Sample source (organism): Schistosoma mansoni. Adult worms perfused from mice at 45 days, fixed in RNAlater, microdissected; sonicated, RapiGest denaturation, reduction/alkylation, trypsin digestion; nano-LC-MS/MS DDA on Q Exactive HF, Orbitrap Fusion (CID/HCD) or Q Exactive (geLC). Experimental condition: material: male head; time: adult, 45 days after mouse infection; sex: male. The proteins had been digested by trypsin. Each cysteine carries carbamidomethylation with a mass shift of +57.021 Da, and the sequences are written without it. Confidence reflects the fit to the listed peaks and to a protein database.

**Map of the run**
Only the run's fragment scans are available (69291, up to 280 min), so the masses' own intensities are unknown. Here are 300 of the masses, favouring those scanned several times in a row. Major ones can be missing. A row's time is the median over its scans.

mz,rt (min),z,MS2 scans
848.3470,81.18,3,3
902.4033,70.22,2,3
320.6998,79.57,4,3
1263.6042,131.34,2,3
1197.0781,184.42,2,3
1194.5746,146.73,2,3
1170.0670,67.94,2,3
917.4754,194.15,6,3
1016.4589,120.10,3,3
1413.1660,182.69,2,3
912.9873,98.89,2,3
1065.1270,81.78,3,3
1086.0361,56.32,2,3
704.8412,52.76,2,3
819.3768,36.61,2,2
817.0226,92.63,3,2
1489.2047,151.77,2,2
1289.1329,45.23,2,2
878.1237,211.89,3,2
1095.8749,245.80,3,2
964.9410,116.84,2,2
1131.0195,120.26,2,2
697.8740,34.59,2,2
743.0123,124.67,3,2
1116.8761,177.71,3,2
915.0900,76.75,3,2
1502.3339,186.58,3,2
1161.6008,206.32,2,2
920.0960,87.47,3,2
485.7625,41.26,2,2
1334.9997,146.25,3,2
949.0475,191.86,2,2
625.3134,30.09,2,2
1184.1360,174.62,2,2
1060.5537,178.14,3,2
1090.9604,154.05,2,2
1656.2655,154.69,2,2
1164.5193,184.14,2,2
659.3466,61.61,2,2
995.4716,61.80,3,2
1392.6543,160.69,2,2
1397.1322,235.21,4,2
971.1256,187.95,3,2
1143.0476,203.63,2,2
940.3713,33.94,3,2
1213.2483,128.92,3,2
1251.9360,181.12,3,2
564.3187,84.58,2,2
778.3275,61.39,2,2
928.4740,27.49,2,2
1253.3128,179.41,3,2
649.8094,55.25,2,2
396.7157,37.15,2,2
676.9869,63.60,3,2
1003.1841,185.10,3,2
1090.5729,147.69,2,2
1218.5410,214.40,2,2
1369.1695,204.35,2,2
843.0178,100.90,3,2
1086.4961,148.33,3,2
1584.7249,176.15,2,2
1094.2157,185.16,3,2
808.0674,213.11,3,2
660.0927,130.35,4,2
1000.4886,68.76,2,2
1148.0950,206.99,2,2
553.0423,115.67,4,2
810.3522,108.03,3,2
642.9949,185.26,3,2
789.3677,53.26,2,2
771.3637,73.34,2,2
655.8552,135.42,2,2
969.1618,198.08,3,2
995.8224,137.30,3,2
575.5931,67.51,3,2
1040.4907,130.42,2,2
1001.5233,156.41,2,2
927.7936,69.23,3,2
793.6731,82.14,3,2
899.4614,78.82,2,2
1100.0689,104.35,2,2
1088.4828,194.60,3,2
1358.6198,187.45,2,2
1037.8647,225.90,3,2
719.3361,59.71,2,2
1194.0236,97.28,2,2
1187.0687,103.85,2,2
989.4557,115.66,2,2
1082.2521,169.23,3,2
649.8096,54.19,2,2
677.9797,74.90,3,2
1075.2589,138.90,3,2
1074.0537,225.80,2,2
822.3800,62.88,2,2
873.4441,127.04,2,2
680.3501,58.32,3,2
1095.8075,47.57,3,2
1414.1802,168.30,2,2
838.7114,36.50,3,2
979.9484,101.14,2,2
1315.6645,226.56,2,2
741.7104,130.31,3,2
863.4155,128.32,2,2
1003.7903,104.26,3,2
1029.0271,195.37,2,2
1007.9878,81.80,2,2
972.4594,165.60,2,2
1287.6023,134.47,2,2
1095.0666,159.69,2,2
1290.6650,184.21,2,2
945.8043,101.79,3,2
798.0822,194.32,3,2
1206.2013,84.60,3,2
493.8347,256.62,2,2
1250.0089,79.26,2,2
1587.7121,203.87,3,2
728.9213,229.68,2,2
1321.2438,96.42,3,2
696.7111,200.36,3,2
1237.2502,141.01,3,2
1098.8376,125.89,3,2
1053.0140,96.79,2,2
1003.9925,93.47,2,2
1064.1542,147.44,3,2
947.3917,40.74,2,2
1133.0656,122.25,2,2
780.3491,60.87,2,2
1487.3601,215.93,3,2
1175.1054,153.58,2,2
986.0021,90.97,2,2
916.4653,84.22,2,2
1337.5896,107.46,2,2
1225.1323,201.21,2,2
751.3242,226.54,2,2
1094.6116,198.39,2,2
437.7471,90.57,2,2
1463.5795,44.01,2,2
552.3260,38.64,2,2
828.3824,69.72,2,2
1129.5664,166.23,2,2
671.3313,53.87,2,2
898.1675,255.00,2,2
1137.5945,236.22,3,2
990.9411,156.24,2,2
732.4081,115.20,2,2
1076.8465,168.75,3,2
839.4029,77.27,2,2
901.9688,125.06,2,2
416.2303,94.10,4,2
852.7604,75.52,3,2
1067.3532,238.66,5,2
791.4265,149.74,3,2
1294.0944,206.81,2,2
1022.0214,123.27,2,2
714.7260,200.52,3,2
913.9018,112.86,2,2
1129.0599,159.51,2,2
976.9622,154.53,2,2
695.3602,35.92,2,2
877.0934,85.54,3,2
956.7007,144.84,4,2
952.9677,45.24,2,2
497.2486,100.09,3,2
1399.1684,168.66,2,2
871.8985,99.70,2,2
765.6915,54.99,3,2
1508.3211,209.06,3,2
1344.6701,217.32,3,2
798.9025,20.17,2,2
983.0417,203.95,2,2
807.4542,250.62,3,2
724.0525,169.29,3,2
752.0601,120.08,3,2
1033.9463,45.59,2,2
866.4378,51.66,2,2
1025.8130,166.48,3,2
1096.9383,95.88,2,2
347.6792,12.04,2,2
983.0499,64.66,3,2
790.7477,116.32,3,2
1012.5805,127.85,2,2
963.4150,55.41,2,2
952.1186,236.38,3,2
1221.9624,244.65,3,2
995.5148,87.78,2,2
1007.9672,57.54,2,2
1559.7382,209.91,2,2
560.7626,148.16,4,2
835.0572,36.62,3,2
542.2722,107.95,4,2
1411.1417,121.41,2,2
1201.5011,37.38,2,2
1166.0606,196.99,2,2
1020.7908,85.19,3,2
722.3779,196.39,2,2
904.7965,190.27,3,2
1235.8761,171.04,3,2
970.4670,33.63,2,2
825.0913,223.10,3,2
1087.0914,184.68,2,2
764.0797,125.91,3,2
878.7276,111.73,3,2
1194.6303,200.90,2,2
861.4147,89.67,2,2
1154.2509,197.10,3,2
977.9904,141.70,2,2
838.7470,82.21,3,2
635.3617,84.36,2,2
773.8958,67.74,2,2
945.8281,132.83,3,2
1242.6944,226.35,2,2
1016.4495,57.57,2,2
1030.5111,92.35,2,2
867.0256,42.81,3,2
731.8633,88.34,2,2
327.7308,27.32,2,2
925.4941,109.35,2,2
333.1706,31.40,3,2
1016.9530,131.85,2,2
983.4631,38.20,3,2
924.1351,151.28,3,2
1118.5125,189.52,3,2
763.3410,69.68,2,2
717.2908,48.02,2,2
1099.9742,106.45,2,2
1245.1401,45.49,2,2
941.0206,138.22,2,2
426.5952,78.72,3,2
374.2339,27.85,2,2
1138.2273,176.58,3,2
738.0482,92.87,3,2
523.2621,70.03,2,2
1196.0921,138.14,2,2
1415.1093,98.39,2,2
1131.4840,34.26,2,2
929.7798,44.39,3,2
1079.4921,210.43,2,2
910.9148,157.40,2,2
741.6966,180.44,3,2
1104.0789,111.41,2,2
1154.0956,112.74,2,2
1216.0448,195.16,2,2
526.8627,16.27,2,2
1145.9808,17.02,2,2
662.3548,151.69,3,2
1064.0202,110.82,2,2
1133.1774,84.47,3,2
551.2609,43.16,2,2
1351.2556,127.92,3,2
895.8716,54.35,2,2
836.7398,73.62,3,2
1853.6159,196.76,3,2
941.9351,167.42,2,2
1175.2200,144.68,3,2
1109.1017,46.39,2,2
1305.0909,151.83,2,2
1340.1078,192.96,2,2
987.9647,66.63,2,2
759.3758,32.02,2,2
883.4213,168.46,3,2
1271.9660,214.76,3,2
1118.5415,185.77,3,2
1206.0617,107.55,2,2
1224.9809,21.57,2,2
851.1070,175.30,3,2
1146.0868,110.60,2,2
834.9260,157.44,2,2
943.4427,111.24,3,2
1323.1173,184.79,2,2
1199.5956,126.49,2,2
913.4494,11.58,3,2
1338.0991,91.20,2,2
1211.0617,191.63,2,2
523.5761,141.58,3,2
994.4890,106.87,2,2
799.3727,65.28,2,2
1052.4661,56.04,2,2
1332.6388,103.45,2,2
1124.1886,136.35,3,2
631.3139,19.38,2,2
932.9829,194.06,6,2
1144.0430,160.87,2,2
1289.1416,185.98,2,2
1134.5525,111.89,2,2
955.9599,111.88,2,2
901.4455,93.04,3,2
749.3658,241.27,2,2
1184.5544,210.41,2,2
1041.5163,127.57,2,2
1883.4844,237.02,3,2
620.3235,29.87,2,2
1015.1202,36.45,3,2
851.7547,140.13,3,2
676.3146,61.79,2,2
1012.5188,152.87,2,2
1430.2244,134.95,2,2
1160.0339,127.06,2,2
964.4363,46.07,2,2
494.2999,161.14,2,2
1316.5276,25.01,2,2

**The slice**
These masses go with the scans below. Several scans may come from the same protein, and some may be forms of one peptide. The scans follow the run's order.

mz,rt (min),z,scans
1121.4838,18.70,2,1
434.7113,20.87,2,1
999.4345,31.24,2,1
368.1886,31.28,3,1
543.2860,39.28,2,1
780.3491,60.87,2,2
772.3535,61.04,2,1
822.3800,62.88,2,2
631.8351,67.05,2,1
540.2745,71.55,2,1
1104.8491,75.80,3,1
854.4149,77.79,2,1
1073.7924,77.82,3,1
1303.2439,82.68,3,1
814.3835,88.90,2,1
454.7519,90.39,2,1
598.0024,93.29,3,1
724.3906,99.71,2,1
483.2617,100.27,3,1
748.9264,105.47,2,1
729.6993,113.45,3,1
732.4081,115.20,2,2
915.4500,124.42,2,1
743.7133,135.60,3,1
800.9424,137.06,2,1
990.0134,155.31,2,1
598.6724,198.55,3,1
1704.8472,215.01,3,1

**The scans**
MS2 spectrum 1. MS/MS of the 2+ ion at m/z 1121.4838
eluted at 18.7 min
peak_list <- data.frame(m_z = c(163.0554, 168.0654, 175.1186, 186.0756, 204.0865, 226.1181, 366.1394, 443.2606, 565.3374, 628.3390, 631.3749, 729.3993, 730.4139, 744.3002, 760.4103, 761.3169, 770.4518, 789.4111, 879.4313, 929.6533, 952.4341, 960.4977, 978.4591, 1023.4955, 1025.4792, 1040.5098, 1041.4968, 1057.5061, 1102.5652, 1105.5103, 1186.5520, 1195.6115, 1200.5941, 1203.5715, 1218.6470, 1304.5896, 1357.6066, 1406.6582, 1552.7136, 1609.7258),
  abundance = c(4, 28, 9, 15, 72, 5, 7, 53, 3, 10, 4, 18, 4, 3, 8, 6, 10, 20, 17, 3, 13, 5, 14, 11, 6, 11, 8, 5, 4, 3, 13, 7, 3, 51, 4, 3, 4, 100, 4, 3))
Candidate: SCN[+1038.3751]ITGQPQAK - 0.90
From: Venom allergen-like protein 12 (Q1WIQ4)
Identified fragments:
| m/z | ion |
|---|---|
| 168.0654 | oxonium HexNAc-2H2O |
| 186.0756 | oxonium HexNAc-H2O |
| 204.0865 | oxonium HexNAc |
| 226.1181 | internal QP |
| 366.1394 | oxonium HexHexNAc |
| 443.2606 | y4 |
| 628.3390 | y6 |
| 729.3993 | y7 |
| 744.3002 | b7-NH3 |
| 761.3169 | b7 |
| 1203.5715 | Y0 |
| 1406.6582 | Y1 |
| 1552.7136 | Y1+Fuc |
| 1609.7258 | Y2 |

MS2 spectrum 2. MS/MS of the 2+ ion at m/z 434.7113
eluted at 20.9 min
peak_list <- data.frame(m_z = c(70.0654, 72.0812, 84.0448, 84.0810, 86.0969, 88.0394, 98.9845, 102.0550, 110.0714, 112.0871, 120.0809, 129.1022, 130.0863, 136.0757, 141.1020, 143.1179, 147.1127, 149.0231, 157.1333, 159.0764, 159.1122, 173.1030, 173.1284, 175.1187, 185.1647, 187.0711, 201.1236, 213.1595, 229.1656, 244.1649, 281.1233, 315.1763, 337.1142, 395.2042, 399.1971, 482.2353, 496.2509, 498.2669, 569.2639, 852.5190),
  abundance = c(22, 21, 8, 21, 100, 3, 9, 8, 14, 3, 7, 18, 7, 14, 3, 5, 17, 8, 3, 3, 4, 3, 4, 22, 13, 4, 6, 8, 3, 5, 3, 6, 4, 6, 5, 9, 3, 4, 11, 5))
Candidate: EGLSSGYR - 0.98
From: Putative histidine triad (Hit) protein (A0A3Q0KFK0)
Identified fragments:
| m/z | ion |
|---|---|
| 84.0448 | E-H2O immonium |
| 86.0969 | L/I immonium |
| 102.0550 | a1 |
| 112.0871 | R-NH3 immonium |
| 136.0757 | Y immonium |
| 159.0764 | a2 |
| 173.1284 | internal LS-CO |
| 175.1187 | y1 |
| 187.0711 | b2 |
| 201.1236 | internal LS |
| 395.2042 | y3 |
| 482.2353 | y4 |
| 569.2639 | y5 |

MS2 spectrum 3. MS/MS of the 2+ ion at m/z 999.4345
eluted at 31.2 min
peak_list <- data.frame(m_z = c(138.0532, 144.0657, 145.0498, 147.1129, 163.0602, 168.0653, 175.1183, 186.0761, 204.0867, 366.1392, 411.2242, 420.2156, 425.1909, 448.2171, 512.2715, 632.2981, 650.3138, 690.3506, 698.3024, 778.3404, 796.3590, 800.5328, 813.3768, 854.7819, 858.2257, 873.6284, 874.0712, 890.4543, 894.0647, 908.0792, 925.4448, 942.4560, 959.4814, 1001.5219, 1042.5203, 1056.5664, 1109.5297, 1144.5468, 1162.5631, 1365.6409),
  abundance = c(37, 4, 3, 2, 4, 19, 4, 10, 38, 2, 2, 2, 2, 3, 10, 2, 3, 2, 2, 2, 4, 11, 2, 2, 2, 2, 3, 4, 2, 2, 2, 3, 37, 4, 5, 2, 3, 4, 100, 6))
Candidate: FSN[+1038.3751]VTTYK - 0.90
From: Venom allergen-like protein 12 (Q1WIQ4)
Identified fragments:
| m/z | ion |
|---|---|
| 138.0532 | oxonium HexNAc fragment |
| 144.0657 | oxonium HexNAc fragment |
| 147.1129 | y1 |
| 168.0653 | oxonium HexNAc-2H2O |
| 186.0761 | oxonium HexNAc-H2O |
| 204.0867 | oxonium HexNAc |
| 366.1392 | oxonium HexHexNAc |
| 411.2242 | y3 |
| 448.2171 | b4 |
| 512.2715 | y4 |
| 632.2981 | b6-H2O |
| 650.3138 | b6 |
| 813.3768 | b7 |
| 959.4814 | Y0 |
| 1162.5631 | Y1 |
| 1365.6409 | Y2 |

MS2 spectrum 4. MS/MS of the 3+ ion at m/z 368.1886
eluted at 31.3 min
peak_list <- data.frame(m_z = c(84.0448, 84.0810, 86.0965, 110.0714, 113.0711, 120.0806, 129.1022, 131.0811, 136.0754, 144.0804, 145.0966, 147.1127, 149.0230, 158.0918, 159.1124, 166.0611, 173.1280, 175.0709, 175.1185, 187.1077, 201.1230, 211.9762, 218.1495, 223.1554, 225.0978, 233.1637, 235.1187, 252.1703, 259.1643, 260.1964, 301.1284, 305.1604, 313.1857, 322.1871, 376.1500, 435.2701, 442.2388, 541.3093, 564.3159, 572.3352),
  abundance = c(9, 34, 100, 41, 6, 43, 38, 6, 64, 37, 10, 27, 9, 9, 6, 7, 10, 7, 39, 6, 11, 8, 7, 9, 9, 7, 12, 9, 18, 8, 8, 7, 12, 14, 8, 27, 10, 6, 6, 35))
Candidate: SPYDVVSHAK - 0.90
From: Venom allergen-like protein 12 (Q1WIQ4)
Identified fragments:
| m/z | ion |
|---|---|
| 84.0810 | K-NH3 immonium |
| 110.0714 | H immonium |
| 129.1022 | y1-H2O |
| 136.0754 | Y immonium |
| 147.1127 | y1 |
| 201.1230 | y2-NH3 |
| 218.1495 | y2 |
| 376.1500 | internal PYD |
| 442.2388 | y4 |
| 541.3093 | y5 |

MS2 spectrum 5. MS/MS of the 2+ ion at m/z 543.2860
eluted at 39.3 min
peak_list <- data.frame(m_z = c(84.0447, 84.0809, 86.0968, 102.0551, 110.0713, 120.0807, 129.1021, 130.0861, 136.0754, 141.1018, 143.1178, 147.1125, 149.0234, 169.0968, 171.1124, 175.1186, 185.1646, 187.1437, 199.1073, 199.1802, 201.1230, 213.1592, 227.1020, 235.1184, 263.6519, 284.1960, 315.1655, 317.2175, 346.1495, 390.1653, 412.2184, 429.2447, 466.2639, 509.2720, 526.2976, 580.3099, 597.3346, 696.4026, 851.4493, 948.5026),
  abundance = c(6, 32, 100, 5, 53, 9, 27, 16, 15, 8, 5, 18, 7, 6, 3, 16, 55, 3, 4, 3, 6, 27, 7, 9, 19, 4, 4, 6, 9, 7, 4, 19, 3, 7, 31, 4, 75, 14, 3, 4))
Candidate: HPEYLEGIK - 0.99
From: Adenosylhomocysteinase (G4LX03)
Identified fragments:
| m/z | ion |
|---|---|
| 84.0447 | E-H2O immonium |
| 84.0809 | K-NH3 immonium |
| 86.0968 | L/I immonium |
| 102.0551 | E immonium |
| 110.0713 | H immonium |
| 129.1021 | y1-H2O |
| 130.0861 | y1-NH3 |
| 136.0754 | Y immonium |
| 147.1125 | y1 |
| 235.1184 | b2 |
| 317.2175 | y3 |
| 346.1495 | b3-H2O |
| 390.1653 | internal PEY |
| 851.4493 | y7 |
| 948.5026 | y8 |

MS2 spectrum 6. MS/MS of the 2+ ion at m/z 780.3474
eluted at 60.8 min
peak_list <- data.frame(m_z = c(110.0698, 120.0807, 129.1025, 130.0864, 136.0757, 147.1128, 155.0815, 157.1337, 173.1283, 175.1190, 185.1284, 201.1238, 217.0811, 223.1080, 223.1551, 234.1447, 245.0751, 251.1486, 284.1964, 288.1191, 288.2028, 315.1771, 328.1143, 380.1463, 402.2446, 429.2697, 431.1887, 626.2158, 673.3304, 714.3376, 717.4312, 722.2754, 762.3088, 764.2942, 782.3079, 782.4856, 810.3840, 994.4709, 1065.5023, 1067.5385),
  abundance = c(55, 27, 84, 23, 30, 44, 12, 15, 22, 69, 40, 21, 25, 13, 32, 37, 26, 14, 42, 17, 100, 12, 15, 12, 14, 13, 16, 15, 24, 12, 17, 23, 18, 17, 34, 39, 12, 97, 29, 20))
Candidate: DETM[+15.9949]SQFKDEVSK - 0.90
From: Cofilin (G4LZY0)
Identified fragments:
| m/z | ion |
|---|---|
| 120.0807 | F immonium |
| 129.1025 | y1-H2O |
| 130.0864 | y1-NH3 |
| 147.1128 | y1 |
| 217.0811 | a2 |
| 234.1447 | y2 |
| 245.0751 | b2 |
| 328.1143 | b3-H2O |
| 1067.5385 | y9 |

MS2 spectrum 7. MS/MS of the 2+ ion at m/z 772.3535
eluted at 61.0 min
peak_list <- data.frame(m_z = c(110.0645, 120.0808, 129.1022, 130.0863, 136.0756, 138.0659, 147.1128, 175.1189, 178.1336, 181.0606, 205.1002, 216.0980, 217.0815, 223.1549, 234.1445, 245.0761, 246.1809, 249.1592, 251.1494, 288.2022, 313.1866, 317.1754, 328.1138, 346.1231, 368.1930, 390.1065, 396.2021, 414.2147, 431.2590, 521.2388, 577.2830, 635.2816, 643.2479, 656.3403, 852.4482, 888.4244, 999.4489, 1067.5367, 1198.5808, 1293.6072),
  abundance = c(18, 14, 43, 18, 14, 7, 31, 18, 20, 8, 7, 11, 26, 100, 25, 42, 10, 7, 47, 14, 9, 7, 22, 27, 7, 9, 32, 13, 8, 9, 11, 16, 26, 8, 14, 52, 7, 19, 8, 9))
Against scan 6, the neutral mass is about 15.99 Da lighter. The peaks in common include that scan's b2, y1, y2 and y9.
Candidate: DETMSQFKDEVSK - 0.99
From: Cofilin (G4LZY0)
Identified fragments:
| m/z | ion |
|---|---|
| 120.0808 | F immonium |
| 129.1022 | y1-H2O |
| 130.0863 | y1-NH3 |
| 147.1128 | y1 |
| 217.0815 | a2 |
| 234.1445 | y2 |
| 245.0761 | b2 |
| 328.1138 | b3-H2O |
| 346.1231 | b3 |
| 577.2830 | y5 |
| 852.4482 | y7 |
| 1067.5367 | y9 |
| 1198.5808 | y10 |
Looks chimeric with: HIYLEPGVNCDVK, 2+, precursor 772.38. Ions: y2 246.1809, b2 251.1494, b3 414.2147, y4 521.2388, y5 635.2816, b5 656.3403, y8 888.4244, y11 1293.6072

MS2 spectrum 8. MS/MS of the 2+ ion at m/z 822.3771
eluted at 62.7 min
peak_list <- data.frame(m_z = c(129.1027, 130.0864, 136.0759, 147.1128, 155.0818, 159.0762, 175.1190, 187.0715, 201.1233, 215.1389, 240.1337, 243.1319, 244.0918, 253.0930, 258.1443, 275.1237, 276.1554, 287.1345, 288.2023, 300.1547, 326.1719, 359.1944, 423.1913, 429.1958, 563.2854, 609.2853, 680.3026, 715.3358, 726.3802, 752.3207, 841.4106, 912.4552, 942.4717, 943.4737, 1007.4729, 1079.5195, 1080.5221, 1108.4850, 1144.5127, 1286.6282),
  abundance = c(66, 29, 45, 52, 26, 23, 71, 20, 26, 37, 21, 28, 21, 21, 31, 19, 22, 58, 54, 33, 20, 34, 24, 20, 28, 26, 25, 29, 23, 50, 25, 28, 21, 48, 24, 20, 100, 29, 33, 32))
Candidate: ADIEAHDINELM[+15.9949]EK - 0.90
From: Cofilin (G4LZY0)
Identified fragments:
| m/z | ion |
|---|---|
| 129.1027 | y1-H2O |
| 130.0864 | y1-NH3 |
| 147.1128 | y1 |
| 159.0762 | a2 |
| 187.0715 | b2 |
| 258.1443 | y2-H2O |
| 276.1554 | y2 |
| 300.1547 | b3 |
| 359.1944 | y3-CH4SO |
| 423.1913 | y3 |
| 429.1958 | b4 |
| 752.3207 | b7 |
| 943.4737 | y8-CH4SO |
| 1007.4729 | y8 |
| 1108.4850 | b10 |

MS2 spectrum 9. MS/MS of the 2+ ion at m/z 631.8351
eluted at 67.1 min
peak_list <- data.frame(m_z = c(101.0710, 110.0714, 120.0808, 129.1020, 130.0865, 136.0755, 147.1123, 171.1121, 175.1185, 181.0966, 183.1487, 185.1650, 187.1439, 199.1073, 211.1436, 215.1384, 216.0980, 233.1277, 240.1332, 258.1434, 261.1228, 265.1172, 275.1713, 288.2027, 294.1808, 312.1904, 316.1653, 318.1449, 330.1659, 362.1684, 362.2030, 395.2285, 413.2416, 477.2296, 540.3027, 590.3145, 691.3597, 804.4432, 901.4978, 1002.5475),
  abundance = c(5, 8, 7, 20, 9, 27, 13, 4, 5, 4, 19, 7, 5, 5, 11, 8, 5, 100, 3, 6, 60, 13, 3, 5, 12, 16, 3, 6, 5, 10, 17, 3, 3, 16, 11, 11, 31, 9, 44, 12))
Candidate: PYTPITLDSQK - 0.90
Identified fragments:
| m/z | ion |
|---|---|
| 101.0710 | Q immonium |
| 129.1020 | y1-H2O |
| 130.0865 | y1-NH3 |
| 136.0755 | Y immonium |
| 147.1123 | y1 |
| 171.1121 | internal TP-CO |
| 181.0966 | internal TP-H2O |
| 183.1487 | internal PI-CO |
| 187.1439 | internal IT-CO |
| 199.1073 | internal TP |
| 211.1436 | internal PI |
| 215.1384 | internal IT |
| 216.0980 | internal SQ |
| 233.1277 | a2 |
| 258.1434 | y2-NH3 |
| 261.1228 | b2 |
| 265.1172 | internal YT |
| 275.1713 | y2 |
| 294.1808 | internal TPI-H2O |
| 312.1904 | internal TPI |
| 330.1659 | internal TLD |
| 362.1684 | b3 |
| 362.2030 | y3 |
| 413.2416 | internal TPIT |
| 477.2296 | y4 |
| 540.3027 | internal PITLD |
| 590.3145 | y5 |
| 691.3597 | y6 |
| 804.4432 | y7 |
| 901.4978 | y8 |
| 1002.5475 | y9 |

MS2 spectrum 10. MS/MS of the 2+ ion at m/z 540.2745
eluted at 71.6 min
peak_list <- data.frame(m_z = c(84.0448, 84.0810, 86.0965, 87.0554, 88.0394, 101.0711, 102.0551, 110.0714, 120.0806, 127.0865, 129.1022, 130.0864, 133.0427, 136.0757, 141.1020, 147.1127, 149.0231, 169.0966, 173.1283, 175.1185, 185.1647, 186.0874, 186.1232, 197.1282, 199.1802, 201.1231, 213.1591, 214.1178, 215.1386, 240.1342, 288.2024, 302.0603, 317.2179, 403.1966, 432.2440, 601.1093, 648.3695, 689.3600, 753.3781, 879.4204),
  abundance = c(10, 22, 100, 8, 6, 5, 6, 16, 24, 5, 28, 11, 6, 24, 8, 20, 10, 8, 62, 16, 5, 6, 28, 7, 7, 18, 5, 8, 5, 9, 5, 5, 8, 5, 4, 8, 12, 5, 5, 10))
Candidate: SLSSCLDGLK - 0.90
From: Cofilin (G4LZY0)
Identified fragments:
| m/z | ion |
|---|---|
| 84.0810 | K-NH3 immonium |
| 86.0965 | L/I immonium |
| 88.0394 | D immonium |
| 129.1022 | y1-H2O |
| 130.0864 | y1-NH3 |
| 133.0427 | C(cam) immonium |
| 147.1127 | y1 |
| 173.1283 | a2 |
| 201.1231 | b2 |
| 317.2179 | y3 |
| 432.2440 | y4 |
| 879.4204 | y8 |

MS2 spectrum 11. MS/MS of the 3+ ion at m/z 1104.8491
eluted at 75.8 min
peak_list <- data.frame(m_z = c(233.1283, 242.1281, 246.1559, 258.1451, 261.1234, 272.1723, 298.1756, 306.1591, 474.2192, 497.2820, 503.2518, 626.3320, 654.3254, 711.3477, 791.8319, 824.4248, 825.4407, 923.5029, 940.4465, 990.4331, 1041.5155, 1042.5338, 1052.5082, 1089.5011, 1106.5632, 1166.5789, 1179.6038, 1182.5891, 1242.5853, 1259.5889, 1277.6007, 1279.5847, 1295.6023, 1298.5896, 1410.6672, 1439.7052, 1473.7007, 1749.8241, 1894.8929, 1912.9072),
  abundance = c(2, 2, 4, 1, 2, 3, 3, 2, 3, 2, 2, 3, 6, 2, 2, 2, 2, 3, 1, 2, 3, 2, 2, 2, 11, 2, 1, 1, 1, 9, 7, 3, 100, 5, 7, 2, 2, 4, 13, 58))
Candidate: none found

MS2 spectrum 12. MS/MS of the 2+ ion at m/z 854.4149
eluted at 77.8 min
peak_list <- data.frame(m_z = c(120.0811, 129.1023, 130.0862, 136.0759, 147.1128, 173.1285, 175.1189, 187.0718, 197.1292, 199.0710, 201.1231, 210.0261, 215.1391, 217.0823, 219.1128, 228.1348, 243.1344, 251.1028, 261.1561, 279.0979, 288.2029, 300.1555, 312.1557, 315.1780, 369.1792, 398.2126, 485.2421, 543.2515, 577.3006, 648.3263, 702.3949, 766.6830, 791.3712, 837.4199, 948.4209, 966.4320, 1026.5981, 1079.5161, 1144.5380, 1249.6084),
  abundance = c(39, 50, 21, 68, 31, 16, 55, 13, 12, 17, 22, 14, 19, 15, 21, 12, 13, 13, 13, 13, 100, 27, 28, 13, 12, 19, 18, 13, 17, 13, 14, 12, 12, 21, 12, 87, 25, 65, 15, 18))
Candidate: ESIEGIIGSSSYSHNK - 0.99
From: T-complex-associated-testis-expressed 1-related (G4VSR3)
Identified fragments:
| m/z | ion |
|---|---|
| 129.1023 | y1-H2O |
| 130.0862 | y1-NH3 |
| 136.0759 | Y immonium |
| 147.1128 | y1 |
| 173.1285 | internal SI-CO |
| 187.0718 | internal EG |
| 199.0710 | b2-H2O |
| 201.1231 | internal SI |
| 215.1391 | internal IE-CO |
| 217.0823 | b2 |
| 243.1344 | internal IE |
| 251.1028 | internal SY |
| 261.1561 | y2 |
| 300.1555 | internal IEG |
| 312.1557 | b3-H2O |
| 398.2126 | y3 |
| 485.2421 | y4 |
| 948.4209 | y9-H2O |
| 966.4320 | y9 |
| 1079.5161 | y10 |
| 1249.6084 | y12 |

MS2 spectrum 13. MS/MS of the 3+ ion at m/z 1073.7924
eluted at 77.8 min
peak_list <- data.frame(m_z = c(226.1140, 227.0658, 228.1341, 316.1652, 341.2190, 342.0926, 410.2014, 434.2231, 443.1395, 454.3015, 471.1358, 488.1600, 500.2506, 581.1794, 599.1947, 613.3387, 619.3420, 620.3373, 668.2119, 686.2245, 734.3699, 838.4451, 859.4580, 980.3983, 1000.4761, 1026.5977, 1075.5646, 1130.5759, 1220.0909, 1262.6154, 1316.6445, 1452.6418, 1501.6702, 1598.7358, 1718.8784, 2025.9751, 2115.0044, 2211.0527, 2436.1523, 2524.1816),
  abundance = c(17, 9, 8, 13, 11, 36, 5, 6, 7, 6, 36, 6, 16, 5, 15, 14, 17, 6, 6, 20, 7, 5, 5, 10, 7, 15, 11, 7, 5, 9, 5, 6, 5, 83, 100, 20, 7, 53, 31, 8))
Candidate: unassigned

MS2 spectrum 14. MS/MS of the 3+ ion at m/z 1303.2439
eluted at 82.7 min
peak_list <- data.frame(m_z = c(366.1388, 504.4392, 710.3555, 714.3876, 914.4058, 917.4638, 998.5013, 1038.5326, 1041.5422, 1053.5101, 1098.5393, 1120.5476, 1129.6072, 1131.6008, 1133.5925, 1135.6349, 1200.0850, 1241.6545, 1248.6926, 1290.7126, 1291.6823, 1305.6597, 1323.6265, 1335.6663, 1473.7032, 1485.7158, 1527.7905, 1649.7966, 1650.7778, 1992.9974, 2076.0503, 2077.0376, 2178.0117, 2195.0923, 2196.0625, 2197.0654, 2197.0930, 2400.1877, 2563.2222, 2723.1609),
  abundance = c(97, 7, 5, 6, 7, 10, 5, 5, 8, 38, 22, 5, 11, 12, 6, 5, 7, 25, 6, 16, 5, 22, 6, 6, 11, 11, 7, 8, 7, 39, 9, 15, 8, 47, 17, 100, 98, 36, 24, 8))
Candidate: no reliable match

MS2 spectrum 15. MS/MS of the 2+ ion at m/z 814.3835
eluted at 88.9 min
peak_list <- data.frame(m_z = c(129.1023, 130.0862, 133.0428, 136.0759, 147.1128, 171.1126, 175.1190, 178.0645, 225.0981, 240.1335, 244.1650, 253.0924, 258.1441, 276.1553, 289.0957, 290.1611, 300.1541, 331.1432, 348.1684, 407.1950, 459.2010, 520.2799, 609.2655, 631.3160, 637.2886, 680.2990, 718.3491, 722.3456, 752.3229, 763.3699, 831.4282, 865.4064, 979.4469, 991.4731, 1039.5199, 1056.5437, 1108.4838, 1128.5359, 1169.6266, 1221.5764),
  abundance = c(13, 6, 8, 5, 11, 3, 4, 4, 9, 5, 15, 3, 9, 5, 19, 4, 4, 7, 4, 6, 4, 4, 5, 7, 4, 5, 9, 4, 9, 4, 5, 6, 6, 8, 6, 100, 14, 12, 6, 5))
Relative to scan 8, the neutral mass is about 15.99 Da lighter. Recurring here: scan 8's b3, b7, b10, y1 and y2. Shifted by that mass: that scan's y3 to 407.1950, y8 to 991.4731.
Candidate: ADIEAHDINELMEK - 0.99
From: Cofilin (G4LZY0)
Identified fragments:
| m/z | ion |
|---|---|
| 129.1023 | y1-H2O |
| 130.0862 | y1-NH3 |
| 147.1128 | y1 |
| 258.1441 | y2-H2O |
| 276.1553 | y2 |
| 300.1541 | b3 |
| 407.1950 | y3 |
| 520.2799 | y4 |
| 631.3160 | y5-H2O |
| 637.2886 | b6 |
| 752.3229 | b7 |
| 763.3699 | y6 |
| 865.4064 | b8 |
| 979.4469 | b9 |
| 991.4731 | y8 |
| 1108.4838 | b10 |
| 1128.5359 | y9 |
| 1221.5764 | b11 |
Looks chimeric with: GLCQIPQLSGPTSNR, 2+, precursor 814.42. Ions: b2 171.1126, y1 175.1190, b3 331.1432, b4 459.2010, y7 718.3491, y8 831.4282, y10 1056.5437, y11 1169.6266

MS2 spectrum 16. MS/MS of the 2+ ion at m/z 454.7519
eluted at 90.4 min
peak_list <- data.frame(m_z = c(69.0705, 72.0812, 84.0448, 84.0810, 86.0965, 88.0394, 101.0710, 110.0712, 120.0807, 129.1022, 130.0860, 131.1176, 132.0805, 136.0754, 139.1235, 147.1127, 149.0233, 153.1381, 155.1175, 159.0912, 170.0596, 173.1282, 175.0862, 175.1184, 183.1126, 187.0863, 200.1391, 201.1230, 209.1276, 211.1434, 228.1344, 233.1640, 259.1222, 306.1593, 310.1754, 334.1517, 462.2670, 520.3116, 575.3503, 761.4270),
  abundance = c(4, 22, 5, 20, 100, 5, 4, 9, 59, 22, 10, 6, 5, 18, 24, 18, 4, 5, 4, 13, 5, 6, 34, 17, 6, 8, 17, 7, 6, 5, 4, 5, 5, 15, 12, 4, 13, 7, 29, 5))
Candidate: FWLSTVR - 0.98
From: Protein RER1 (G4VBM7)
Identified fragments:
| m/z | ion |
|---|---|
| 72.0812 | V immonium |
| 86.0965 | L/I immonium |
| 120.0807 | F immonium |
| 159.0912 | W immonium |
| 173.1282 | internal LS-CO |
| 175.1184 | y1 |
| 183.1126 | internal LS-H2O |
| 201.1230 | internal LS |
| 306.1593 | a2 |
| 334.1517 | b2 |
| 462.2670 | y4 |
| 575.3503 | y5 |
| 761.4270 | y6 |

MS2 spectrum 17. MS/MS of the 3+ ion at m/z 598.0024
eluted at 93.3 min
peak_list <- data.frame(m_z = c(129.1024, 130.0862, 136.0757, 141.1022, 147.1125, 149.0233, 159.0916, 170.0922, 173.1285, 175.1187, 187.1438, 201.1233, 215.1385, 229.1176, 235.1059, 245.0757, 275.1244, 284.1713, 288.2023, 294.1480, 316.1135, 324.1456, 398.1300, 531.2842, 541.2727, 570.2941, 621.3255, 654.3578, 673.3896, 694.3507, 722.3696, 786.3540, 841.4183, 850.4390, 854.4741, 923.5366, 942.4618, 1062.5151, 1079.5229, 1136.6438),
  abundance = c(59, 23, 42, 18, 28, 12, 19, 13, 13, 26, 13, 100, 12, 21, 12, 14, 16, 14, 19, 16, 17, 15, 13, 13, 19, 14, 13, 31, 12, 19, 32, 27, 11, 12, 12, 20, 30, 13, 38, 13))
Candidate: KLDEAVAAAHLEQLGVK - 0.90
From: Adenosylhomocysteinase (G4LX03)
Identified fragments:
| m/z | ion |
|---|---|
| 129.1024 | y1-H2O |
| 130.0862 | y1-NH3 |
| 147.1125 | y1 |
| 673.3896 | y6 |
| 923.5366 | y8 |
| 1136.6438 | y11 |

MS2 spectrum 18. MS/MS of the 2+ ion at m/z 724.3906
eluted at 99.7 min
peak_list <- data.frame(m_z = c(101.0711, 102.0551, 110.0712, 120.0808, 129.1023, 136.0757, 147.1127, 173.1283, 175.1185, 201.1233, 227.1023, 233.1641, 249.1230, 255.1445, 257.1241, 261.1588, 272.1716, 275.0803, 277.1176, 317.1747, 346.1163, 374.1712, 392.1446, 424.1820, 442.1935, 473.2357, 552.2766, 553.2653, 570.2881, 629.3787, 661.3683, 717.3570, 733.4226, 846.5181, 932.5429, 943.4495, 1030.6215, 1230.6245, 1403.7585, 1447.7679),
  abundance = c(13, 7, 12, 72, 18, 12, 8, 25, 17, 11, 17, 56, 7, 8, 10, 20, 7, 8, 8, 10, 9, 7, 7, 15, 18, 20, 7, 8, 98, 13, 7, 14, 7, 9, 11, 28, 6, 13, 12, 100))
Candidate: TVGEEFRPFIPR - 0.90
From: Protein RER1 (G4VBM7)
Identified fragments:
| m/z | ion |
|---|---|
| 102.0551 | E immonium |
| 120.0808 | F immonium |
| 173.1283 | a2 |
| 175.1185 | y1 |
| 201.1233 | b2 |
| 255.1445 | y2-NH3 |
| 272.1716 | y2 |
| 629.3787 | y5 |
| 932.5429 | y7 |
| 1230.6245 | y10-NH3 |
| 1447.7679 | parent |
Looks chimeric with: LFEDPEFPPNDK, 2+, precursor 724.34. Ions: y1 147.1127, b2 261.1588, y4 473.2357, y5 570.2881, y6 717.3570, y8 943.4495

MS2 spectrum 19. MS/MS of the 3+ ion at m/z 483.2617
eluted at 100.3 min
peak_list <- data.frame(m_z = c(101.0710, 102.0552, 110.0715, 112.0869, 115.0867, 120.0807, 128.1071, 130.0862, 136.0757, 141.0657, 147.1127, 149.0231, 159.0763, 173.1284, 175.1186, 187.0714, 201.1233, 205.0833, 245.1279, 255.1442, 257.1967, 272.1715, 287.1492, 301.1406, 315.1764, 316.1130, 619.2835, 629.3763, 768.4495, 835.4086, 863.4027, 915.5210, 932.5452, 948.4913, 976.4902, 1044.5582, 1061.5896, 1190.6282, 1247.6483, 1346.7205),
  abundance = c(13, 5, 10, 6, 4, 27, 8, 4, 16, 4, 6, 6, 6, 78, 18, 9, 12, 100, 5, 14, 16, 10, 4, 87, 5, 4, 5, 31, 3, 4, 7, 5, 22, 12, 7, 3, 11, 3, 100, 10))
The same neutral mass as scan 18, at another charge. The peaks in common include that scan's b2, y1, y2, y5 and y7.
Candidate: TVGEEFRPFIPR - 0.99
From: Protein RER1 (G4VBM7)
Identified fragments:
| m/z | ion |
|---|---|
| 102.0552 | E immonium |
| 112.0869 | R-NH3 immonium |
| 120.0807 | F immonium |
| 159.0763 | internal GE-CO |
| 173.1284 | a2 |
| 175.1186 | y1 |
| 187.0714 | internal GE |
| 201.1233 | b2 |
| 245.1279 | internal PF |
| 255.1442 | y2-NH3 |
| 272.1715 | y2 |
| 316.1130 | internal GEE |
| 629.3763 | y5 |
| 768.4495 | y6-NH3 |
| 915.5210 | y7-NH3 |
| 932.5452 | y7 |
| 1044.5582 | y8-NH3 |
| 1061.5896 | y8 |
| 1190.6282 | y9 |
| 1247.6483 | y10 |
| 1346.7205 | y11 |

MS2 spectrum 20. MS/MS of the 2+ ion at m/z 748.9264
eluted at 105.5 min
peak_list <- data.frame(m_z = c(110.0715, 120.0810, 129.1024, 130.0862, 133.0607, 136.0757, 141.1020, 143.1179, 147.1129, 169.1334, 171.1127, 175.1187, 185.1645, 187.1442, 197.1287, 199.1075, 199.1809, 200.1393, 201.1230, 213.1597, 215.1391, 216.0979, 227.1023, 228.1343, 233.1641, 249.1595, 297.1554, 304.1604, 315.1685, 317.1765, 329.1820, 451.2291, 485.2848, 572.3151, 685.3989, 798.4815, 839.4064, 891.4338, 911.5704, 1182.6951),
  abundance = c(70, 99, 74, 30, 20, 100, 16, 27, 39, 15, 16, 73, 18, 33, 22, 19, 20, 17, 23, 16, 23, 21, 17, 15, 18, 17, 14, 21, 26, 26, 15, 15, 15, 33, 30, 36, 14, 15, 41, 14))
Candidate: VSQGDVLLISPGGVR - 0.99
From: Acyltransferase (A0A3Q0KRI6)
Identified fragments:
| m/z | ion |
|---|---|
| 175.1187 | y1 |
| 297.1554 | b3-H2O |
| 315.1685 | b3 |
| 485.2848 | y5 |
| 572.3151 | y6 |
| 685.3989 | y7 |
| 798.4815 | y8 |
| 911.5704 | y9 |
| 1182.6951 | y12 |

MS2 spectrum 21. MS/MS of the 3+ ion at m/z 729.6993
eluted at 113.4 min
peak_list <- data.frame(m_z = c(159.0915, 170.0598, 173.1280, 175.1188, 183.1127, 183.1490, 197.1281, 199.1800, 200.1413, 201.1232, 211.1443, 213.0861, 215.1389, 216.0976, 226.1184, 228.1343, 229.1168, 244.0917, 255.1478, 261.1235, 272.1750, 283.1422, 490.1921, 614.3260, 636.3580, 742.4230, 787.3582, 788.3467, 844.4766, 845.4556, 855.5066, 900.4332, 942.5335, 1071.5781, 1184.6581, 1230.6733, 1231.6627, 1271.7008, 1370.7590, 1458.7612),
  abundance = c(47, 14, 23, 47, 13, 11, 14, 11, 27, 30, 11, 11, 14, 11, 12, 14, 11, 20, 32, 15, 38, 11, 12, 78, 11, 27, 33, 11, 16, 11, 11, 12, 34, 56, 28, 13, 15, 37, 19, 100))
Candidate: WLNENCVSIESIKPQVDR - 0.99
From: Adenosylhomocysteinase (G4LX03)
Identified fragments:
| m/z | ion |
|---|---|
| 159.0915 | W immonium |
| 173.1280 | internal SI-CO |
| 175.1188 | y1 |
| 183.1127 | internal SI-H2O |
| 200.1413 | internal LN-CO |
| 201.1232 | internal SI |
| 216.0976 | internal NE-CO |
| 226.1184 | internal PQ |
| 228.1343 | internal LN |
| 244.0917 | internal NE |
| 272.1750 | a2 |
| 614.3260 | y5 |
| 636.3580 | y11(2+) |
| 742.4230 | y6 |
| 855.5066 | y7 |
| 942.5335 | y8 |
| 1071.5781 | y9 |
| 1184.6581 | y10 |
| 1271.7008 | y11 |
| 1370.7590 | y12 |

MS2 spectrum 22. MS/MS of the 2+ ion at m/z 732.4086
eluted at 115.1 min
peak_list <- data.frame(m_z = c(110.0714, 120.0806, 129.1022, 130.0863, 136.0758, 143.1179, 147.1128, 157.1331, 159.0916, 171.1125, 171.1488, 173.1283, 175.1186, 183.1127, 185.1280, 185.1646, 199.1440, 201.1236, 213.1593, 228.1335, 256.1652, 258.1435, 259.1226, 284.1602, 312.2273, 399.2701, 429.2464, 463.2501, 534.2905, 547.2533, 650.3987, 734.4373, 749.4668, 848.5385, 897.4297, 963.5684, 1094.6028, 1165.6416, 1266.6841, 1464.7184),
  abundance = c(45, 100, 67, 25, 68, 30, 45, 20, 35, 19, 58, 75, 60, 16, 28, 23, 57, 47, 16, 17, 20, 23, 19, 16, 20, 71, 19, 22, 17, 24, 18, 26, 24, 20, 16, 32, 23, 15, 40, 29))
Candidate: VVLAALEYAASTQK - 0.90
From: Translation initiation factor eIF2B subunit alpha (A0A3Q0KIJ4)
Identified fragments:
| m/z | ion |
|---|---|
| 129.1022 | y1-H2O |
| 130.0863 | y1-NH3 |
| 136.0758 | Y immonium |
| 147.1128 | y1 |
| 171.1488 | a2 |
| 199.1440 | b2 |
| 256.1652 | internal LAA |
| 258.1435 | y2-NH3 |
| 312.2273 | b3 |
| 463.2501 | y4 |
| 534.2905 | y5 |
| 897.4297 | y8 |

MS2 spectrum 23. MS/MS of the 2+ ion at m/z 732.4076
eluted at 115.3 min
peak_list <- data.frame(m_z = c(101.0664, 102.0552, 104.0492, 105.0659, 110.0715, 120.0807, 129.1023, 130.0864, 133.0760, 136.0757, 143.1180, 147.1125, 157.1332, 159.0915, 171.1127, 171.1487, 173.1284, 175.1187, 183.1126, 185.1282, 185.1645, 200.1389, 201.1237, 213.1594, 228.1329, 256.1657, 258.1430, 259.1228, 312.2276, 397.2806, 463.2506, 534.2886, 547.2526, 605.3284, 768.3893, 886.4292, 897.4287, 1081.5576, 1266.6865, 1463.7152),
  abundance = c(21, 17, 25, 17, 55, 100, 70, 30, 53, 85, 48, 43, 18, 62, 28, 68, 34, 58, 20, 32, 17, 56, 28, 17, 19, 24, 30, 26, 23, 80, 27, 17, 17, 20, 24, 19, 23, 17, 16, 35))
Same precursor as scan 22 and at about the same time. Shared peaks include scan 22's b3, y1, y4, y5 and y8.
Candidate: VVLAALEYAASTQK - 0.98
From: Translation initiation factor eIF2B subunit alpha (A0A3Q0KIJ4)
Identified fragments:
| m/z | ion |
|---|---|
| 102.0552 | E immonium |
| 129.1023 | y1-H2O |
| 130.0864 | y1-NH3 |
| 136.0757 | Y immonium |
| 147.1125 | y1 |
| 171.1487 | a2 |
| 256.1657 | internal LAA |
| 258.1430 | y2-NH3 |
| 312.2276 | b3 |
| 463.2506 | y4 |
| 534.2886 | y5 |
| 605.3284 | y6 |
| 768.3893 | y7 |
| 897.4287 | y8 |
| 1081.5576 | y10 |

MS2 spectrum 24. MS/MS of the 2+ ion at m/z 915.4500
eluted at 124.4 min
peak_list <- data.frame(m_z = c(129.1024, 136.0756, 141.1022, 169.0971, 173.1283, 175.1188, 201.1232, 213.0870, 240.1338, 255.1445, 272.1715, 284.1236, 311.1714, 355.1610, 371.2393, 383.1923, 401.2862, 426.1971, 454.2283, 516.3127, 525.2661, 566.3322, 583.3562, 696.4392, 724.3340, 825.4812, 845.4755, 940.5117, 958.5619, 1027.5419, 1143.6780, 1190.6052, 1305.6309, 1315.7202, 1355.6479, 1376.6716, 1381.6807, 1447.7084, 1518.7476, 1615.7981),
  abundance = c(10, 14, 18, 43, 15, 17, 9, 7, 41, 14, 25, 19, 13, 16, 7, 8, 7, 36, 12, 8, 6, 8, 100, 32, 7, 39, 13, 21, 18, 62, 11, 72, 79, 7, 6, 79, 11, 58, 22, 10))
Candidate: VDPAAADYSDEIPTLPR - 0.99
From: Protein RER1 (G4VBM7)
Identified fragments:
| m/z | ion |
|---|---|
| 136.0756 | Y immonium |
| 141.1022 | internal PA-CO |
| 169.0971 | internal PA |
| 175.1188 | y1 |
| 213.0870 | internal DP |
| 240.1338 | internal PAA |
| 255.1445 | y2-NH3 |
| 272.1715 | y2 |
| 284.1236 | internal DPA |
| 311.1714 | internal PAAA |
| 355.1610 | internal DPAA |
| 383.1923 | b4 |
| 426.1971 | internal PAAAD |
| 454.2283 | b5 |
| 525.2661 | b6 |
| 566.3322 | y5-NH3 |
| 583.3562 | y5 |
| 696.4392 | y6 |
| 825.4812 | y7 |
| 940.5117 | y8 |
| 1027.5419 | y9 |
| 1190.6052 | y10 |
| 1305.6309 | y11 |
| 1376.6716 | y12 |
| 1447.7084 | y13 |
| 1518.7476 | y14 |
| 1615.7981 | y15 |

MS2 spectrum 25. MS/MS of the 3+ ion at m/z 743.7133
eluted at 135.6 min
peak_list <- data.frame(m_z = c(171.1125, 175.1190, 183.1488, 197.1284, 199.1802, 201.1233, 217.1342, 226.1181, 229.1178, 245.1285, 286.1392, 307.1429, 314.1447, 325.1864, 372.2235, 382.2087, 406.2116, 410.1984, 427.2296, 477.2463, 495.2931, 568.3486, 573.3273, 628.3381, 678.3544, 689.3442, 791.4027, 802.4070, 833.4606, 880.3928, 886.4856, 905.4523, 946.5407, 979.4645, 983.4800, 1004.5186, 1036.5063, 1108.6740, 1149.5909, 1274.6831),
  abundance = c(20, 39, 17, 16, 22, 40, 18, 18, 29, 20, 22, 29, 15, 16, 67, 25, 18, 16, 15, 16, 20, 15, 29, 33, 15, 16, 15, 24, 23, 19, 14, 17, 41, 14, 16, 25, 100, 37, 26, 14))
Candidate: KSPQFPYGVFVVCNYAPGAK - 0.90
From: Venom allergen-like protein 12 (Q1WIQ4)
Identified fragments:
| m/z | ion |
|---|---|
| 201.1233 | y2-NH3 |
| 372.2235 | y4 |
| 880.3928 | y8 |
| 905.4523 | b8 |
| 979.4645 | y9 |
| 1004.5186 | b9 |

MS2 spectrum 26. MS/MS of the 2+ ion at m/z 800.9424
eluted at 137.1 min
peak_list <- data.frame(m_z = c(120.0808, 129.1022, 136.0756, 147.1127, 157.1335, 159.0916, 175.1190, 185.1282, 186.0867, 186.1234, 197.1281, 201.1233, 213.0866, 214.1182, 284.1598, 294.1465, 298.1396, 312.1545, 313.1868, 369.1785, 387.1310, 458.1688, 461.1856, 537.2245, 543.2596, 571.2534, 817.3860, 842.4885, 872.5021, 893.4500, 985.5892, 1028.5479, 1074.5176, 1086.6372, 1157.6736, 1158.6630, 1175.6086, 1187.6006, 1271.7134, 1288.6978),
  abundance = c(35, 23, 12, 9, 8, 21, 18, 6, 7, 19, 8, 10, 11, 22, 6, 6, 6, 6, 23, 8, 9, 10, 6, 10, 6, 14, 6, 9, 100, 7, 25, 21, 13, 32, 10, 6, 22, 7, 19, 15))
Candidate: no peptide assigned

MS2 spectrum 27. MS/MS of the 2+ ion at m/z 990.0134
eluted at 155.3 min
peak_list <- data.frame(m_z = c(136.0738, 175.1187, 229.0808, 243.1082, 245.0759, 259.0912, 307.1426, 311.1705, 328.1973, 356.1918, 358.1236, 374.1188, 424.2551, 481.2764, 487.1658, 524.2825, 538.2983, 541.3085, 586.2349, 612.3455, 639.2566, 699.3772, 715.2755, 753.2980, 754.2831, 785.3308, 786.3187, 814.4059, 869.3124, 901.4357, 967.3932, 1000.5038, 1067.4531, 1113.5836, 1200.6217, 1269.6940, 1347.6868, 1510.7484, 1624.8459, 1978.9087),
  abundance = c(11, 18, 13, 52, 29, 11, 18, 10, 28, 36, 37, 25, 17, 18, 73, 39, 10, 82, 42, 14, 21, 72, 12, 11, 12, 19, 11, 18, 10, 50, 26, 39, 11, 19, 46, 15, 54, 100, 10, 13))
Candidate: GANLIYFSLVSDSAPPTAR - 0.99
From: Cofilin (G4LZY0)
Identified fragments:
| m/z | ion |
|---|---|
| 136.0738 | Y immonium |
| 175.1187 | y1 |
| 243.1082 | b3 |
| 328.1973 | a4 |
| 356.1918 | b4 |
| 524.2825 | y5-NH3 |
| 541.3085 | y5 |
| 612.3455 | y6 |
| 699.3772 | y7 |
| 814.4059 | y8 |
| 901.4357 | y9 |
| 1000.5038 | y10 |
| 1113.5836 | y11 |
| 1200.6217 | y12 |
| 1347.6868 | y13 |
| 1510.7484 | y14 |

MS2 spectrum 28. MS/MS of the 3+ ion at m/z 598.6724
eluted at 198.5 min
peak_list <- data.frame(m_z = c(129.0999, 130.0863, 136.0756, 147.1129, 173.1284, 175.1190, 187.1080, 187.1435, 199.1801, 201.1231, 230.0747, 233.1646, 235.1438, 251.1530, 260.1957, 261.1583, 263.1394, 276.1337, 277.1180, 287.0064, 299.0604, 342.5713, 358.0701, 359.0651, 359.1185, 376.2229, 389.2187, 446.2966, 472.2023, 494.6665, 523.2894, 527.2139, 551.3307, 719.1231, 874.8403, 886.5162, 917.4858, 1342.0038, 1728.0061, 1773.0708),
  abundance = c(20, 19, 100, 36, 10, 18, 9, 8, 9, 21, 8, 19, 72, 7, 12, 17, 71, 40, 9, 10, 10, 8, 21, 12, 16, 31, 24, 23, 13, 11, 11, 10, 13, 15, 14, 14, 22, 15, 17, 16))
Candidate: YVLFQIIDNEISVIK - 0.99
From: Cofilin (G4LZY0)
Identified fragments:
| m/z | ion |
|---|---|
| 130.0863 | y1-NH3 |
| 136.0756 | Y immonium |
| 147.1129 | y1 |
| 173.1284 | internal IS-CO |
| 187.1080 | internal SV |
| 201.1231 | internal IS |
| 230.0747 | internal DN |
| 233.1646 | internal LF-CO |
| 235.1438 | a2 |
| 260.1957 | y2 |
| 261.1583 | internal LF |
| 263.1394 | b2 |
| 276.1337 | internal FQ |
| 359.1185 | internal DNE |
| 376.2229 | b3 |
| 389.2187 | internal LFQ |
| 446.2966 | y4 |
| 472.2023 | internal IDNE |
| 523.2894 | b4 |
| 917.4858 | y8 |

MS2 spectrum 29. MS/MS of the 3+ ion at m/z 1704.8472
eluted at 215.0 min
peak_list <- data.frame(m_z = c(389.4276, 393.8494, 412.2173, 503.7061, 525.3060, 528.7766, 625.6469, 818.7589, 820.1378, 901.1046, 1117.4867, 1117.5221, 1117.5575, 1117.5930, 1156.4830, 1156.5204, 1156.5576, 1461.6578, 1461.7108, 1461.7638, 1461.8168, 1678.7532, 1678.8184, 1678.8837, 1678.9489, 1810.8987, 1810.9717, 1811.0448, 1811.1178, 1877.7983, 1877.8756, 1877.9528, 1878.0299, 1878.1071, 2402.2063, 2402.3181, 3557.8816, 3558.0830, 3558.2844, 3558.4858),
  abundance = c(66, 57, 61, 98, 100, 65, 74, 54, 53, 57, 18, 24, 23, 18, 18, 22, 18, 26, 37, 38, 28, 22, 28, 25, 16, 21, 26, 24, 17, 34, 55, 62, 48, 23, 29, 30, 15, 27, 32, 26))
Candidate: none found

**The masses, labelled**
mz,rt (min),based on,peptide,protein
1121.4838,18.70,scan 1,SCN[+1038.3751]ITGQPQAK,Venom allergen-like protein 12 (Q1WIQ4)
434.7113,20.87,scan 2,EGLSSGYR,Putative histidine triad (Hit) protein (A0A3Q0KFK0)
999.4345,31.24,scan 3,FSN[+1038.3751]VTTYK,Venom allergen-like protein 12 (Q1WIQ4)
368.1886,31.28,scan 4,SPYDVVSHAK,Venom allergen-like protein 12 (Q1WIQ4)
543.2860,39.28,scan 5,HPEYLEGIK,Adenosylhomocysteinase (G4LX03)
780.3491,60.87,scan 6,DETM[+15.9949]SQFKDEVSK,Cofilin (G4LZY0)
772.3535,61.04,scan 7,DETMSQFKDEVSK,Cofilin (G4LZY0)
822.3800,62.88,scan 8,ADIEAHDINELM[+15.9949]EK,Cofilin (G4LZY0)
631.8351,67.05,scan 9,PYTPITLDSQK,-
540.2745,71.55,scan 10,SLSSCLDGLK,Cofilin (G4LZY0)
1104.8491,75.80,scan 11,no label,-
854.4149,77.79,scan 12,ESIEGIIGSSSYSHNK,T-complex-associated-testis-expressed 1-related (G4VSR3)
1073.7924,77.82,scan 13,no label,-
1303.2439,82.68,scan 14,no label,-
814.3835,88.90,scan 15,ADIEAHDINELMEK,Cofilin (G4LZY0)
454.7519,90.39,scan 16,FWLSTVR,Protein RER1 (G4VBM7)
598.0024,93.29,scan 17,KLDEAVAAAHLEQLGVK,Adenosylhomocysteinase (G4LX03)
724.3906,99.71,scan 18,TVGEEFRPFIPR,Protein RER1 (G4VBM7)
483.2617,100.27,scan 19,TVGEEFRPFIPR,Protein RER1 (G4VBM7)
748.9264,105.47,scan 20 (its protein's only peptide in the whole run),VSQGDVLLISPGGVR,Acyltransferase (A0A3Q0KRI6) (rests on one peptide)
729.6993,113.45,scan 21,WLNENCVSIESIKPQVDR,Adenosylhomocysteinase (G4LX03)
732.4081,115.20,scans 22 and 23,VVLAALEYAASTQK,Translation initiation factor eIF2B subunit alpha (A0A3Q0KIJ4)
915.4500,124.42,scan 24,VDPAAADYSDEIPTLPR,Protein RER1 (G4VBM7)
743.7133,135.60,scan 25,KSPQFPYGVFVVCNYAPGAK,Venom allergen-like protein 12 (Q1WIQ4)
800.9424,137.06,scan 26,no label,-
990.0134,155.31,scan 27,GANLIYFSLVSDSAPPTAR,Cofilin (G4LZY0)
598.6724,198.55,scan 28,YVLFQIIDNEISVIK,Cofilin (G4LZY0)
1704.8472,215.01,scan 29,no label,-

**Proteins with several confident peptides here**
- Scans 1, 3, 4 and 25: 4 peptides of Venom allergen-like protein 12 (Q1WIQ4). These scans cover residues 44-54, 80-87, 150-169 and 173-182 of its 204 residues.
- Scans 5, 17 and 21: 3 peptides of Adenosylhomocysteinase (G4LX03). These scans cover residues 143-151, 310-327 and 389-405 of its 432 residues.
- Scans 6, 7, 8, 10, 15, 27 and 28: 5 peptides of Cofilin (G4LZY0). These scans cover residues 26-40, 45-57, 76-94 and 103-126 of its 140 residues.
- Scans 16, 18, 19 and 24: 3 peptides of Protein RER1 (G4VBM7). These scans cover residues 84-112 and 118-124 of its 196 residues.